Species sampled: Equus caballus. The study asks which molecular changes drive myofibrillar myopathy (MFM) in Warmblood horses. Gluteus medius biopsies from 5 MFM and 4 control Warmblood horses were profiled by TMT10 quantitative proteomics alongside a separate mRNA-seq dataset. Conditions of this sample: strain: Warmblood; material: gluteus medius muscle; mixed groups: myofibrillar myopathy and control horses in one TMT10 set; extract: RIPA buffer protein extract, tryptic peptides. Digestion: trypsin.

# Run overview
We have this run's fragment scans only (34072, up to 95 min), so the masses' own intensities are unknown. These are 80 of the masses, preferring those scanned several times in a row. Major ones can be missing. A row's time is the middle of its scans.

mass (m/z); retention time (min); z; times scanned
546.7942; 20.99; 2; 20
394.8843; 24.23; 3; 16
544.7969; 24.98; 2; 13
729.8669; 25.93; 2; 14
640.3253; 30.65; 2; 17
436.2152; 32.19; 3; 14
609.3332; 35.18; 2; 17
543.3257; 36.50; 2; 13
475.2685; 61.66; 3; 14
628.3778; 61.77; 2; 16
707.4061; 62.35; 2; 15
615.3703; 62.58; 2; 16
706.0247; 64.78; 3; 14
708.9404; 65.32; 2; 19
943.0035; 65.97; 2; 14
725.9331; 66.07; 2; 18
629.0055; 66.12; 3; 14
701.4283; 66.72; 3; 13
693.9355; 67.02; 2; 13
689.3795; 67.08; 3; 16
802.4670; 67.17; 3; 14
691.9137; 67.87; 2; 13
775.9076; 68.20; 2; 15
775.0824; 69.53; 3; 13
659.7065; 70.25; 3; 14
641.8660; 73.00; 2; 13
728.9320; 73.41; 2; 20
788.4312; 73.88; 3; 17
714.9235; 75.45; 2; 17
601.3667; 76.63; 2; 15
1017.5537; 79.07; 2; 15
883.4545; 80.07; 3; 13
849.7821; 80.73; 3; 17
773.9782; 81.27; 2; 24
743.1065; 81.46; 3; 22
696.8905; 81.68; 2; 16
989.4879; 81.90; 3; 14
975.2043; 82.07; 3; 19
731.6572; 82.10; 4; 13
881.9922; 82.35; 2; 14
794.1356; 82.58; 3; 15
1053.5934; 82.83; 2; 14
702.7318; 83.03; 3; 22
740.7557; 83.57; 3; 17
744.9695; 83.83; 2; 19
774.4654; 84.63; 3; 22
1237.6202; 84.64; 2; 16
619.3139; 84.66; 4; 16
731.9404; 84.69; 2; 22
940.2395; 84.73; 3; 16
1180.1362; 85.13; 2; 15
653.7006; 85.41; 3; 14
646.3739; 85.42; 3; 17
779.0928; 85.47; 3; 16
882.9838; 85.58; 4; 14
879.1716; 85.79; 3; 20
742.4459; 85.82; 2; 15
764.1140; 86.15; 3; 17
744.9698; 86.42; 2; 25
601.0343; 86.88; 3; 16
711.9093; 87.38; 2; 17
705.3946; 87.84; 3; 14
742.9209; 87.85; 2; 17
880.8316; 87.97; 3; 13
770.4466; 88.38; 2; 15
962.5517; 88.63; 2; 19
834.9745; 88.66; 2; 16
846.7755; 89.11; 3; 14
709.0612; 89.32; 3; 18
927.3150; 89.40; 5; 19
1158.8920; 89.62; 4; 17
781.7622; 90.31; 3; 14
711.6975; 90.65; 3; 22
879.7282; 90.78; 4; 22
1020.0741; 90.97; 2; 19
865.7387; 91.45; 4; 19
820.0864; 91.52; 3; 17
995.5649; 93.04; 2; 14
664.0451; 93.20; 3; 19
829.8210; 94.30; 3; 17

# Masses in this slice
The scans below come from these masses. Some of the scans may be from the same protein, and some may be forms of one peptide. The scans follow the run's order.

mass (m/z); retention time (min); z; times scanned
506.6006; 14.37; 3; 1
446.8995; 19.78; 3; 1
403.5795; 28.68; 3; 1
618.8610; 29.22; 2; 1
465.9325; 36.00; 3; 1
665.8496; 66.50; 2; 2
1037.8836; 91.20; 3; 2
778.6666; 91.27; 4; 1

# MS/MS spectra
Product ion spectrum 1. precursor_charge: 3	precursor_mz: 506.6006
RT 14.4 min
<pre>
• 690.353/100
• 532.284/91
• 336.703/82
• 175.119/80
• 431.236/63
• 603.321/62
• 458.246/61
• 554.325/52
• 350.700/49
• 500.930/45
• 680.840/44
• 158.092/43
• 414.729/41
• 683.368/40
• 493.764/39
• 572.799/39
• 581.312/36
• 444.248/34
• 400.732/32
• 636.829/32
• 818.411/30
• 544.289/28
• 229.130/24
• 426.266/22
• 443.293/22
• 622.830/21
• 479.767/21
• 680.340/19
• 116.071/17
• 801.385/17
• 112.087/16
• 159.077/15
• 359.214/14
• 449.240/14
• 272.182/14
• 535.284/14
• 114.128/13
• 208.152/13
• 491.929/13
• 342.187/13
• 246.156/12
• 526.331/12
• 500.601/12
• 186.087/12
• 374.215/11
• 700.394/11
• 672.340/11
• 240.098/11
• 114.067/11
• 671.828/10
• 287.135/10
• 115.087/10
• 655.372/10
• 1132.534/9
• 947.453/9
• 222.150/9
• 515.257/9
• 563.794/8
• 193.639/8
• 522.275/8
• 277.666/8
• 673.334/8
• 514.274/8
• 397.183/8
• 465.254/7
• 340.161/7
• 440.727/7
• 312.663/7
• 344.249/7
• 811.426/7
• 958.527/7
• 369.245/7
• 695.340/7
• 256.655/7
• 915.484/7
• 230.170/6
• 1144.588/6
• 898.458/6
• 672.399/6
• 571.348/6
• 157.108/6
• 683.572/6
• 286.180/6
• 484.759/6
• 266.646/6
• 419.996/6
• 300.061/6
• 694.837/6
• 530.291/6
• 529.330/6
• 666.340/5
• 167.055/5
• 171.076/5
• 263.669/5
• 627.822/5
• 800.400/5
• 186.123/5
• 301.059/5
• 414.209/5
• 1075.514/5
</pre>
Candidate peptides:
1. [TMT6plex]-RGQEQSATGQAR, probability 0.99
Source protein: Supervillin (SVIL, A0A3Q2H421)
Peak annotations: y7 (690.353), y5 (532.284), y1 (175.119), y4 (431.236), y6 (603.321), b6²⁺ (458.246), b3-NH3 (554.325), b4²⁺ (350.700), parent-NH3³⁺ (500.930), y1-NH3 (158.092), b5²⁺ (414.729), b4-NH3 (683.368), b7²⁺ (493.764), b9²⁺ (572.799), b10²⁺ (636.829), y8 (818.411), b8²⁺ (544.289), y2-NH3 (229.130), b2-NH3 (426.266), b2 (443.293), y8-NH3 (801.385), immonium R-NH3 (112.087), internal SA (159.077), b6-H2O²⁺ (449.240), b8-H2O²⁺ (535.284), b4-NH3²⁺ (342.187), y2 (246.156), parent-H2O³⁺ (500.601), internal GQ (186.087), y3 (374.215), b4 (700.394), b11²⁺ (672.340), internal QSA (287.135), y11 (1132.534), y9 (947.453), b2²⁺ (222.150), y5-NH3 (515.257), b9-H2O²⁺ (563.794), b1²⁺ (193.639), b3-NH3²⁺ (277.666), y5-H2O (514.274), b5-NH3 (811.426), b6 (915.484), intact tag (230.170), b9 (1144.588), b6-NH3 (898.458), a4 (672.399), b3 (571.348), y1-H2O (157.108), b3²⁺ (286.180), b7-H2O²⁺ (484.759), y5²⁺ (266.646), b10-H2O²⁺ (627.822), y8-H2O (800.400), y4-NH3 (414.209), y10 (1075.514)

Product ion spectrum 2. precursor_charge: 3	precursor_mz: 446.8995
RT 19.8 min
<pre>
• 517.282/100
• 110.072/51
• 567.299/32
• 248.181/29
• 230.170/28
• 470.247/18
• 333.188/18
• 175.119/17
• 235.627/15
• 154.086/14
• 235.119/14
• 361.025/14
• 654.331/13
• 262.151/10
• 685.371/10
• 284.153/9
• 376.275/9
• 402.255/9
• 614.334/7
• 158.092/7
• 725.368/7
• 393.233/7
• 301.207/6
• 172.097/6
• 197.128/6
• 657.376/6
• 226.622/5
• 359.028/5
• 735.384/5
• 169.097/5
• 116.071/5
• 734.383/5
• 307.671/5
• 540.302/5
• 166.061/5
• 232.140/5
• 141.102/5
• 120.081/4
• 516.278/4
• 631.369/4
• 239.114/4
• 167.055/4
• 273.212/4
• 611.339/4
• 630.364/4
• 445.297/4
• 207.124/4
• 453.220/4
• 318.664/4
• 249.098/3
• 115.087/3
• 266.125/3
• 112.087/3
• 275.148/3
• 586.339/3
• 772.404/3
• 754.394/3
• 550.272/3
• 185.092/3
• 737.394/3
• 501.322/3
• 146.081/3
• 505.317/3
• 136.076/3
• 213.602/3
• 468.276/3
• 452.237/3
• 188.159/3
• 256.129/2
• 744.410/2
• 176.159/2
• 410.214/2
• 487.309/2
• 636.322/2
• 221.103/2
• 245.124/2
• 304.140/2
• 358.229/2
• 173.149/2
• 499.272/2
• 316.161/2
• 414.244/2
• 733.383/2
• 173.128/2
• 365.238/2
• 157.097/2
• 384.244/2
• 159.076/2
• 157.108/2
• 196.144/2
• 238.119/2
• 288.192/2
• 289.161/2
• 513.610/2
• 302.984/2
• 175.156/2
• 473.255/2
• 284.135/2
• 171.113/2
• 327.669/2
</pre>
Candidate peptides:
1. [TMT6plex]-ATDPASPHTGR, probability 0.99
Source protein: Supervillin (SVIL, A0A3Q2H421)
Peak annotations: b3 (517.282), immonium H (110.072), y5 (567.299), intact tag (230.170), y4 (470.247), y3 (333.188), y1 (175.119), y4²⁺ (235.627), internal PH (235.119), y6 (654.331), b5 (685.371), y5²⁺ (284.153), b2 (402.255), b4 (614.334), y1-NH3 (158.092), y7 (725.368), b1 (301.207), a5 (657.376), y4-H2O²⁺ (226.622), internal PA (169.097), y2 (232.140), internal PA-CO (141.102), internal HT (239.114), a1 (273.212), internal PH-CO (207.124), y4-NH3 (453.220), y6-H2O²⁺ (318.664), immonium R-NH3 (112.087), y5-H2O²⁺ (275.148), a4 (586.339), b6 (772.404), b6-H2O (754.394), y5-NH3 (550.272), internal SP (185.092), y4-H2O (452.237), internal PAS (256.129), a6 (744.410), y6-H2O (636.322), internal HT-H2O (221.103), b3-H2O (499.272), y3-NH3 (316.161), internal SP-CO (157.097), b2-H2O (384.244), internal AS (159.076), y1-H2O (157.108), internal PAS-H2O (238.119), y6²⁺ (327.669)

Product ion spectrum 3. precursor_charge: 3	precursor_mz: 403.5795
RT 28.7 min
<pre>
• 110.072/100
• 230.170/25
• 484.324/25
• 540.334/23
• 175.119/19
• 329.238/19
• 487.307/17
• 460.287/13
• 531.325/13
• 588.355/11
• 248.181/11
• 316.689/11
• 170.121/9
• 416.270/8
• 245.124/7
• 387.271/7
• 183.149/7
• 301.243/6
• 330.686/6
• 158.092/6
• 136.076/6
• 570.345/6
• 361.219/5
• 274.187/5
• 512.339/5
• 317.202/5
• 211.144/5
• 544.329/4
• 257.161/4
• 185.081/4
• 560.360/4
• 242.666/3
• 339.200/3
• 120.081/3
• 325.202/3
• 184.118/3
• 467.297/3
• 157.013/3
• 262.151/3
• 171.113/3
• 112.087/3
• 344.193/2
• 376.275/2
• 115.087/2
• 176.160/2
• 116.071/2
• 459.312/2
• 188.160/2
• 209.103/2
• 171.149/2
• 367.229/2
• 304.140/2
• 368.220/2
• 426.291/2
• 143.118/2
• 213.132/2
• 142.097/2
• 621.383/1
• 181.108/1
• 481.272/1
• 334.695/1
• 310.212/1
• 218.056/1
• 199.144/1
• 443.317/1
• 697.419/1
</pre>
Candidate peptides:
1. [TMT6plex]-SVATHPIVR, probability 0.99
Source protein: Supervillin (SVIL, A0A3Q2H421)
Peak annotations: immonium H (110.072), intact tag (230.170), y4 (484.324), y1 (175.119), b3 (487.307), b4 (588.355), b2 (416.270), y3 (387.271), internal PI-CO (183.149), y1-NH3 (158.092), b4-H2O (570.345), y2 (274.187), b1 (317.202), internal PI (211.144), y2-NH3 (257.161), a4 (560.360), y4²⁺ (242.666), y4-NH3 (467.297), internal VA (171.113), immonium R-NH3 (112.087), a3 (459.312), internal VA-CO (143.118), y5 (621.383), internal PIV (310.212)

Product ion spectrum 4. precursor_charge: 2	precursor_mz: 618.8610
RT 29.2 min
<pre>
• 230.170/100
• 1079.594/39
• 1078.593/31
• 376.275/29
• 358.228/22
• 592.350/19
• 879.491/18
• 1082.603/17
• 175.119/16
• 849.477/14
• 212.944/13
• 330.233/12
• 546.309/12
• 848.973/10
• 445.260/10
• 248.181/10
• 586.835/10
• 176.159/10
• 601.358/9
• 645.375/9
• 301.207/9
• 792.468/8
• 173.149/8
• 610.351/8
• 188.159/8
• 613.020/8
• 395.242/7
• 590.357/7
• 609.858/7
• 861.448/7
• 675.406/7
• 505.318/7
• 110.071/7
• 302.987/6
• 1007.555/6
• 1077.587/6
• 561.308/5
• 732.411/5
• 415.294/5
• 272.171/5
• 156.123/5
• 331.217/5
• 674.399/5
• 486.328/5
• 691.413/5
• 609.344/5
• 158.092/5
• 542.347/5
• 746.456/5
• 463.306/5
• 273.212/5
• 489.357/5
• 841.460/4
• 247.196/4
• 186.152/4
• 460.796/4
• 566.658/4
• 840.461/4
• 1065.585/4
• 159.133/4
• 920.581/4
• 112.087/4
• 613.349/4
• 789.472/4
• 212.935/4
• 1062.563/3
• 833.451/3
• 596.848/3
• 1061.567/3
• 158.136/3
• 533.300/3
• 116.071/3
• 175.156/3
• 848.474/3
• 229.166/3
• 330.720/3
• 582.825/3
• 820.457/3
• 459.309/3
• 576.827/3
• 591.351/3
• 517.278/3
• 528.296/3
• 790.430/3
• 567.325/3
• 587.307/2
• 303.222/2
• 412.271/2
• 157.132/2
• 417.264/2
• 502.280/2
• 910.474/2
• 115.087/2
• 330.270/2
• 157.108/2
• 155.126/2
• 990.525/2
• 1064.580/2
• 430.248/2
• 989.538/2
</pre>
Candidate peptides:
1. [TMT6plex]-QSTVSEK[TMT6plex], probability 0.99
Source protein: Supervillin (SVIL, A0A3Q2H421)
Peak annotations: intact tag (230.170), y1 (376.275), b1 (358.228), y3 (592.350), y6 (879.491), a1 (330.233), b3 (546.309), b2 (445.260), b4 (645.375), y5 (792.468), parent-NH3²⁺ (610.351), parent-H2O²⁺ (609.858), b6 (861.448), y2 (505.318), b5 (732.411), y4-NH3 (674.399), y4 (691.413), a6 (833.451), b3-H2O (528.296), a2 (417.264)

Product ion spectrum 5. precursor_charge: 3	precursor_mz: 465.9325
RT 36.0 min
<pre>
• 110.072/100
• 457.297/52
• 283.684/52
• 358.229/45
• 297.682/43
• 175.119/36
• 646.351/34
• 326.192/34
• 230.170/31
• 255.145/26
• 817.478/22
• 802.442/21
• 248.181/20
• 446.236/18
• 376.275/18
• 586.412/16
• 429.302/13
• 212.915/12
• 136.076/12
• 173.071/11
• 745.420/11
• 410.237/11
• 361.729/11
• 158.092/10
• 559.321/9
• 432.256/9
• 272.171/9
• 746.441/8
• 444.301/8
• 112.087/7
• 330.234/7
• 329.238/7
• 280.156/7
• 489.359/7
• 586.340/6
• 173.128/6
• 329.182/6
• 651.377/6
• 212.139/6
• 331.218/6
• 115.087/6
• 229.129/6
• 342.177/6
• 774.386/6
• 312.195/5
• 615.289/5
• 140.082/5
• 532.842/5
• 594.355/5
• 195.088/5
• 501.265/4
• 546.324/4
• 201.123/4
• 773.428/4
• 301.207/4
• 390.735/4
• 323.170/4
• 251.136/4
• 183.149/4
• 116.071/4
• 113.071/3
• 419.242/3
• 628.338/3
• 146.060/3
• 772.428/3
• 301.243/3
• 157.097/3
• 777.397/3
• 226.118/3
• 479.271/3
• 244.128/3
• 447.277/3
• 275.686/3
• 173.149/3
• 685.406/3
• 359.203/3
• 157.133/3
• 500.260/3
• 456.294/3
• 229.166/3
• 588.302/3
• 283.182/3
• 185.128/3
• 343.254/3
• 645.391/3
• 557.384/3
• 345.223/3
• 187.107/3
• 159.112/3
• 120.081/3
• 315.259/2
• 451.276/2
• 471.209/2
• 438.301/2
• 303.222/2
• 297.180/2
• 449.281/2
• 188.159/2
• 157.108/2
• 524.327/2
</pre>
Candidate peptides:
1. [TMT6plex]-QVHGVSLSSPR, probability 0.99
Source protein: Supervillin (SVIL, A0A3Q2H421)
Peak annotations: immonium H (110.072), b2 (457.297), b1 (358.229), b3²⁺ (297.682), y1 (175.119), y6 (646.351), b4²⁺ (326.192), intact tag (230.170), y2-NH3 (255.145), y8 (802.442), y4 (446.236), a2 (429.302), y7 (745.420), b6-H2O²⁺ (410.237), y1-NH3 (158.092), y5 (559.321), y2 (272.171), immonium R-NH3 (112.087), a1 (330.234), internal SL-CO (173.128), b4 (651.377), y3-NH3 (342.177), b3 (594.355), internal HG (195.088), internal SL (201.123), b6²⁺ (419.242), y6-H2O (628.338), internal GV (157.097), internal GVS-H2O (226.118), internal GVS (244.128), y3 (359.203), internal VS (187.107), internal VS-CO (159.112), y1-H2O (157.108)

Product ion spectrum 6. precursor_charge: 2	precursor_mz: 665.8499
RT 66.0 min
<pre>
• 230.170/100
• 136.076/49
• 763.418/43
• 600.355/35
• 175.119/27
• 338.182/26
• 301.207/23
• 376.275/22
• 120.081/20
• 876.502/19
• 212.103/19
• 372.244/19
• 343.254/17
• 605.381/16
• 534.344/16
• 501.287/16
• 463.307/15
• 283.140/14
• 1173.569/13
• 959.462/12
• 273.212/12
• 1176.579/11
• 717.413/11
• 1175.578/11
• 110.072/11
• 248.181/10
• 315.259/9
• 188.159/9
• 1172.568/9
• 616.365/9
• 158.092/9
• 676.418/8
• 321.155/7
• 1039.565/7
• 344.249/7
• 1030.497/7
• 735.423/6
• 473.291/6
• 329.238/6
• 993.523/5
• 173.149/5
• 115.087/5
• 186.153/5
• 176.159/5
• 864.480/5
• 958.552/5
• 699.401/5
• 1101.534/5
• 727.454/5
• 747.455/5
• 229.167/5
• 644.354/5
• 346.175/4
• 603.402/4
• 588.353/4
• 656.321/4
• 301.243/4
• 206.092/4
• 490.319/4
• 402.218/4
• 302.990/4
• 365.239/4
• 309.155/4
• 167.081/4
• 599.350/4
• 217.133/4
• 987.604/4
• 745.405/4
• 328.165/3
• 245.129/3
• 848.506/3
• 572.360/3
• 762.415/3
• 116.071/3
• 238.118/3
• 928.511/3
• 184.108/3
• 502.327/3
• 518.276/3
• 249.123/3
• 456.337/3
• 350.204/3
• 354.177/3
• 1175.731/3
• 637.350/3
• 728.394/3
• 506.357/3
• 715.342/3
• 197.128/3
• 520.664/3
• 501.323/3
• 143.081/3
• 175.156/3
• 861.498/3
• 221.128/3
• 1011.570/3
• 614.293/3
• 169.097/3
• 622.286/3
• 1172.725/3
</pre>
Candidate peptides:
1. [TMT6plex]-AAPFTFEYR, probability 0.99
Source protein: inorganic diphosphatase (PPA1, L7MRR5)
Peak annotations: intact tag (230.170), immonium Y (136.076), y1 (175.119), y2 (338.182), b1 (301.207), immonium F (120.081), b2 (372.244), y7 (959.462), a1 (273.212), b5 (717.413), b4 (616.365), y1-NH3 (158.092), y2-NH3 (321.155), a2 (344.249), y8 (1030.497), b7 (993.523), b6 (864.480), b5-H2O (699.401), internal PFT (346.175), internal PFT-H2O (328.165), y5 (715.342), y4 (614.293), internal PFTFE (622.286)
Likely interfering peptide: [TMT6plex]-DGVVYIYPNAAAASK[TMT6plex] [z=3] - y1 (376.275), b2 (402.218), y2 (463.307), b3 (501.287), y3 (534.344), b4 (600.355), y4 (605.381), y5 (676.418), y6 (747.455), b5 (763.418), y7 (861.498), b6 (876.502), y8 (958.552), b7 (1039.565)

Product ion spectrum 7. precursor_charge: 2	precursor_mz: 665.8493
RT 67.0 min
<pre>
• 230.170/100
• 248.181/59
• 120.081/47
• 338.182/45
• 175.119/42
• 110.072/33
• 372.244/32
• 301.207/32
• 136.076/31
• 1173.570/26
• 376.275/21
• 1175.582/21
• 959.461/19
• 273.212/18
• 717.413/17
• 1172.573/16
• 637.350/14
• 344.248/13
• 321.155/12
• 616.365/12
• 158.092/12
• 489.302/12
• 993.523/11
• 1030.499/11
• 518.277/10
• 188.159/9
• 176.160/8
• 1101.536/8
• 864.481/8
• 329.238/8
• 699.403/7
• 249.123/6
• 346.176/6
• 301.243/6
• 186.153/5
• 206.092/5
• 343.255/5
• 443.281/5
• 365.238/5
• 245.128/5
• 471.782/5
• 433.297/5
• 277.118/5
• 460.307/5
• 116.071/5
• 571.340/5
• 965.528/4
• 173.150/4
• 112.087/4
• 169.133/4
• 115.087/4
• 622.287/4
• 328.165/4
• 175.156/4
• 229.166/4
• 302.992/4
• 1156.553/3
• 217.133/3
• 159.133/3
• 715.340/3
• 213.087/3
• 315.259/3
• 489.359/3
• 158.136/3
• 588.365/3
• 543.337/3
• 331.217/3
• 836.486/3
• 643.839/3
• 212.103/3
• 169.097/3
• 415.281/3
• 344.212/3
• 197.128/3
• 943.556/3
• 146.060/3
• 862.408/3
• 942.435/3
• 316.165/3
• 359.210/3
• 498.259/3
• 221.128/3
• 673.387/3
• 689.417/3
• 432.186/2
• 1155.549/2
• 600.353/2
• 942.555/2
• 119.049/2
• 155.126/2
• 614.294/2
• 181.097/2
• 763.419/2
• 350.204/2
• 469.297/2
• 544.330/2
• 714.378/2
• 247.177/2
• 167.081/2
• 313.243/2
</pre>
The same precursor as scan 6. Shared peaks include that scan's b6, b7, y1, y2, y4, y5, y7 and y8.
Candidate peptides:
1. [TMT6plex]-AAPFTFEYR, probability 0.99
Source protein: inorganic diphosphatase (PPA1, L7MRR5)
Peak annotations: intact tag (230.170), immonium F (120.081), y2 (338.182), y1 (175.119), b2 (372.244), b1 (301.207), immonium Y (136.076), y7 (959.461), a1 (273.212), b5 (717.413), a2 (344.248), y2-NH3 (321.155), b4 (616.365), y1-NH3 (158.092), b7 (993.523), y8 (1030.499), b6 (864.481), b5-H2O (699.403), internal FT (249.123), internal PFT (346.176), internal PF (245.128), internal FE (277.118), a7 (965.528), immonium R-NH3 (112.087), internal PFTFE (622.287), internal PFT-H2O (328.165), internal PF-CO (217.133), y5 (715.340), a6 (836.486), internal AP (169.097), y6 (862.408), y7-NH3 (942.435), internal APF (316.165), internal FT-CO (221.128), a5 (689.417), y4 (614.294), b3 (469.297)

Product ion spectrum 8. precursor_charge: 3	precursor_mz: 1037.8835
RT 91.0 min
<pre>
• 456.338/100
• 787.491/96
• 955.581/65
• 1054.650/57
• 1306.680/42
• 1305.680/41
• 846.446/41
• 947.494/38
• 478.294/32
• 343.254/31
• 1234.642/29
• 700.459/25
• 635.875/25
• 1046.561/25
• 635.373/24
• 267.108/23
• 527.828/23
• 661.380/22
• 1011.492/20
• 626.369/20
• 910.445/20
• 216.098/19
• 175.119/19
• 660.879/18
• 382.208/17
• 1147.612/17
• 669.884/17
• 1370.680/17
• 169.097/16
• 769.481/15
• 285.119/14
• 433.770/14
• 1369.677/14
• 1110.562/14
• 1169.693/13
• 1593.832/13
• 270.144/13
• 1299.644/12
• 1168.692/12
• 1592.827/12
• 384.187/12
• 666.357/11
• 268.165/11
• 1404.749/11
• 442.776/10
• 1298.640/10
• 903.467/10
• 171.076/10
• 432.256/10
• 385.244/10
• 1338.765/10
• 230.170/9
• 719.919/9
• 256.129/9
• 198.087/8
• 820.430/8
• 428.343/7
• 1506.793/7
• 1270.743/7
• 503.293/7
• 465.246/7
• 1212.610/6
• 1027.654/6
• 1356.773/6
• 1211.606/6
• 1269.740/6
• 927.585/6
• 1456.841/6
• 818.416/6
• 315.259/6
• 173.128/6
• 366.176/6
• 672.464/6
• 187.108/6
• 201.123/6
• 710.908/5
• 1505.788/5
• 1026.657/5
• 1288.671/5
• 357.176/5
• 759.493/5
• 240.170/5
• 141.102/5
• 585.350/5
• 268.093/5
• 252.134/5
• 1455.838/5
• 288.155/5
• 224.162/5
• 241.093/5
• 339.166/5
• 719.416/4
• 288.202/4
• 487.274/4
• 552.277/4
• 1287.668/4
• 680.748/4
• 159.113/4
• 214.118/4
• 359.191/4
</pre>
Candidate peptides:
1. [TMT6plex]-LIPFSPAVNTSVSTVASTVTPM[Oxidation]YAGSLR, probability 0.99
Source protein: Supervillin (SVIL, A0A3Q2H421)
Peak annotations: b2 (456.338), b5 (787.491), b7 (955.581), b8 (1054.650), y13-CH4SO+i (1306.680), y13-CH4SO (1305.680), y8-CH4SO (846.446), y9-CH4SO (947.494), b1 (343.254), y12-CH4SO (1234.642), b4 (700.459), y10-CH4SO (1046.561), y9 (1011.492), y8 (910.445), internal AGS (216.098), y1 (175.119), internal PAVN (382.208), y11-CH4SO (1147.612), y13+i (1370.680), b5-H2O (769.481), y13 (1369.677), y10 (1110.562), b9+i (1169.693), y16-CH4SO+i (1593.832), internal TSV-H2O (270.144), y12+i (1299.644), b9 (1168.692), y16-CH4SO (1592.827), y6 (666.357), internal PAV (268.165), y14-CH4SO (1404.749), y12 (1298.640), y4 (432.256), b11-H2O (1338.765), intact tag (230.170), internal SPA (256.129), internal AGS-H2O (198.087), a2 (428.343), y15-CH4SO+i (1506.793), b10+i (1270.743), y5 (503.293), y11+i (1212.610), a8+i (1027.654), b11 (1356.773), y11 (1211.606), b10 (1269.740), a7 (927.585), b12+i (1456.841), a1 (315.259), a4 (672.464), y15-CH4SO (1505.788), a8 (1026.657), a5 (759.493), b12 (1455.838), internal TSV (288.155), y2 (288.202), internal STVA (359.191)

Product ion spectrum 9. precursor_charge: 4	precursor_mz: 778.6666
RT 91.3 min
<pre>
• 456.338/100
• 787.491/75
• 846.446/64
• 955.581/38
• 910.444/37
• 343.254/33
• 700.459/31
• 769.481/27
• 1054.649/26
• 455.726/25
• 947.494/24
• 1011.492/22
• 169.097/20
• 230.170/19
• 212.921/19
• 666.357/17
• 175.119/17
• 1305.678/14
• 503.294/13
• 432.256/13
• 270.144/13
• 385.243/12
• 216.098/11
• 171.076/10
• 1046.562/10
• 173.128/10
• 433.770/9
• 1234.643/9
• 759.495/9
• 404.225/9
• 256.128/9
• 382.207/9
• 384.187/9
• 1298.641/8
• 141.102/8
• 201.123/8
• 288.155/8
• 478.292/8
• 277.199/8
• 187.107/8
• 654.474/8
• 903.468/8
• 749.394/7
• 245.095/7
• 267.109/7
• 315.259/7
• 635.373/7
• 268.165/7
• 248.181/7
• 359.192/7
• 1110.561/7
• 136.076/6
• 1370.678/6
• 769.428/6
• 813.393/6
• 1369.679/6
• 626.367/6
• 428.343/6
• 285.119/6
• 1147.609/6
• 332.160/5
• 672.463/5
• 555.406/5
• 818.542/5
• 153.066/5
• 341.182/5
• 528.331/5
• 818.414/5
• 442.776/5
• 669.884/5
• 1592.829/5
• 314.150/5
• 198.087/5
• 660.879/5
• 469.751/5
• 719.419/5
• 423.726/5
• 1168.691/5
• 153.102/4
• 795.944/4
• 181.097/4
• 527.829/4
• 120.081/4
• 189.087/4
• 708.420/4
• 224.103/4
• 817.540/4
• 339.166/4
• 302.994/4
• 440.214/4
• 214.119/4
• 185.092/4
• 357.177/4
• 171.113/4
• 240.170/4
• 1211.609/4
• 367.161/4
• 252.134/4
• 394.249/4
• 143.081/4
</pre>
The same neutral mass as scan 8, at another charge and at about the same time. Recurring here: scan 8's y5, y6, y8, y9, y10, y11, y12 and y13.
Candidate peptides:
1. [TMT6plex]-LIPFSPAVNTSVSTVASTVTPM[Oxidation]YAGSLR, probability 0.99
Source protein: Supervillin (SVIL, A0A3Q2H421)
Peak annotations: b2 (456.338), b5 (787.491), y8-CH4SO (846.446), b7 (955.581), y8 (910.444), b1 (343.254), b4 (700.459), b5-H2O (769.481), b8 (1054.649), y8²⁺ (455.726), y9-CH4SO (947.494), y9 (1011.492), internal PA (169.097), intact tag (230.170), y6 (666.357), y1 (175.119), y13-CH4SO (1305.678), y5 (503.294), y4 (432.256), internal TSV-H2O (270.144), internal NT (216.098), internal TS-H2O (171.076), y10-CH4SO (1046.562), internal TV-CO (173.128), y12-CH4SO (1234.643), a5 (759.495), internal SPA (256.128), internal PAVN (382.207), y12 (1298.641), internal PA-CO (141.102), internal TV (201.123), internal TSV (288.155), internal SV (187.107), y7-CH4SO (749.394), internal PM[Oxidation] (245.095), a1 (315.259), internal PAV (268.165), internal STVA (359.192), y10 (1110.561), immonium Y (136.076), y13+i (1370.678), y7 (813.393), y13 (1369.679), a2 (428.343), y11-CH4SO (1147.609), internal PFS (332.160), a4 (672.463), y16-CH4SO (1592.829), internal PFS-H2O (314.150), internal NT-H2O (198.087), y8-CH4SO²⁺ (423.726), b9 (1168.691), immonium F (120.081), internal TS (189.087), internal VN (214.119), internal SP (185.092), internal AV (171.113), y11 (1211.609)

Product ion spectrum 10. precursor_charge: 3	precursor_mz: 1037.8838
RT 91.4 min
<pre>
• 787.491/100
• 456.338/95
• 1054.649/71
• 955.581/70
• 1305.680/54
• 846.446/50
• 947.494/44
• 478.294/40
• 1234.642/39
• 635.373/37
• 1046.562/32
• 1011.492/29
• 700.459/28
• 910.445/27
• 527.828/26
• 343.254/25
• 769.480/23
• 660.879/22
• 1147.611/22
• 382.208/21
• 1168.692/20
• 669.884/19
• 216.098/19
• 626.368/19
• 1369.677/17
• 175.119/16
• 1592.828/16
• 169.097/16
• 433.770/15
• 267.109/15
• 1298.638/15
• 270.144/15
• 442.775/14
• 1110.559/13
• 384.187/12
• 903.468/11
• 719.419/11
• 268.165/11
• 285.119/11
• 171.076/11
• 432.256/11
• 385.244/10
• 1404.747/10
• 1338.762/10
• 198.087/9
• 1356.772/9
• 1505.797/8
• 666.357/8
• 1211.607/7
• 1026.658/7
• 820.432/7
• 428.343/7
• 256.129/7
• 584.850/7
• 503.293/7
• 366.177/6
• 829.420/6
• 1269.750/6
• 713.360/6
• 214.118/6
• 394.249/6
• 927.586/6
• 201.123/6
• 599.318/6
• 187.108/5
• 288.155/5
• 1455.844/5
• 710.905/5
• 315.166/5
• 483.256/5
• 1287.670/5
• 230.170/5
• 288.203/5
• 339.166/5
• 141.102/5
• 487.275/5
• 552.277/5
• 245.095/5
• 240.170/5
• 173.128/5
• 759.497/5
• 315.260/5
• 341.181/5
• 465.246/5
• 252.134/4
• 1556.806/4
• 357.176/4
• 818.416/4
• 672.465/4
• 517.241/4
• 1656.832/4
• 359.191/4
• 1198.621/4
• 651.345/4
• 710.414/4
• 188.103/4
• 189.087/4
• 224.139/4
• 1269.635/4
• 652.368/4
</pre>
Same precursor as scan 8 and at about the same time. Shared peaks include that scan's y5, y6, y8, y9, y10, y11, y12 and y13.
Candidate peptides:
1. [TMT6plex]-LIPFSPAVNTSVSTVASTVTPM[Oxidation]YAGSLR, probability 0.99
Source protein: Supervillin (SVIL, A0A3Q2H421)
Peak annotations: b5 (787.491), b2 (456.338), b8 (1054.649), b7 (955.581), y13-CH4SO (1305.680), y8-CH4SO (846.446), y9-CH4SO (947.494), y12-CH4SO (1234.642), y10-CH4SO (1046.562), y9 (1011.492), b4 (700.459), y8 (910.445), b1 (343.254), b5-H2O (769.480), y11-CH4SO (1147.611), internal PAVN (382.208), b9 (1168.692), internal NT (216.098), y13 (1369.677), y1 (175.119), y16-CH4SO (1592.828), internal PA (169.097), y12 (1298.638), internal TSV-H2O (270.144), y10 (1110.559), internal PAV (268.165), internal TS-H2O (171.076), y4 (432.256), y14-CH4SO (1404.747), b11-H2O (1338.762), internal NT-H2O (198.087), b11 (1356.772), y15-CH4SO (1505.797), y6 (666.357), y11 (1211.607), a8 (1026.658), a2 (428.343), internal SPA (256.129), y5 (503.293), b10 (1269.750), internal VN (214.118), a7 (927.586), internal TV (201.123), internal PFSPAV (599.318), internal SV (187.108), internal TSV (288.155), b12 (1455.844), internal VNT (315.166), internal PAVNT (483.256), intact tag (230.170), y2 (288.203), internal PA-CO (141.102), internal PM[Oxidation] (245.095), internal TV-CO (173.128), a5 (759.497), a1 (315.260), a4 (672.465), y16 (1656.832), internal STVA (359.191), internal NT-CO (188.103), internal TS (189.087)

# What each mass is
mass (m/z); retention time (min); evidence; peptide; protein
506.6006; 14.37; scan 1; [TMT6plex]-RGQEQSATGQAR; SVIL
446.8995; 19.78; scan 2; [TMT6plex]-ATDPASPHTGR; SVIL
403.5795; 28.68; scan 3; [TMT6plex]-SVATHPIVR; SVIL
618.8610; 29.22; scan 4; [TMT6plex]-QSTVSEK[TMT6plex]; SVIL
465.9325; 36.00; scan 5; [TMT6plex]-QVHGVSLSSPR; SVIL
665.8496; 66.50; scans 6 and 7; [TMT6plex]-AAPFTFEYR; PPA1
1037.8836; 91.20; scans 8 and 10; [TMT6plex]-LIPFSPAVNTSVSTVASTVTPM[Oxidation]YAGSLR; SVIL
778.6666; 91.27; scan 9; [TMT6plex]-LIPFSPAVNTSVSTVASTVTPM[Oxidation]YAGSLR; SVIL

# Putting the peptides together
- Scans 1, 2, 3, 4, 5, 8, 9 and 10: 6 peptides of Supervillin (SVIL, A0A3Q2H421). These scans cover residues 45-55, 207-218, 248-258, 747-755, 858-885 and 1868-1874 of its 2262 residues.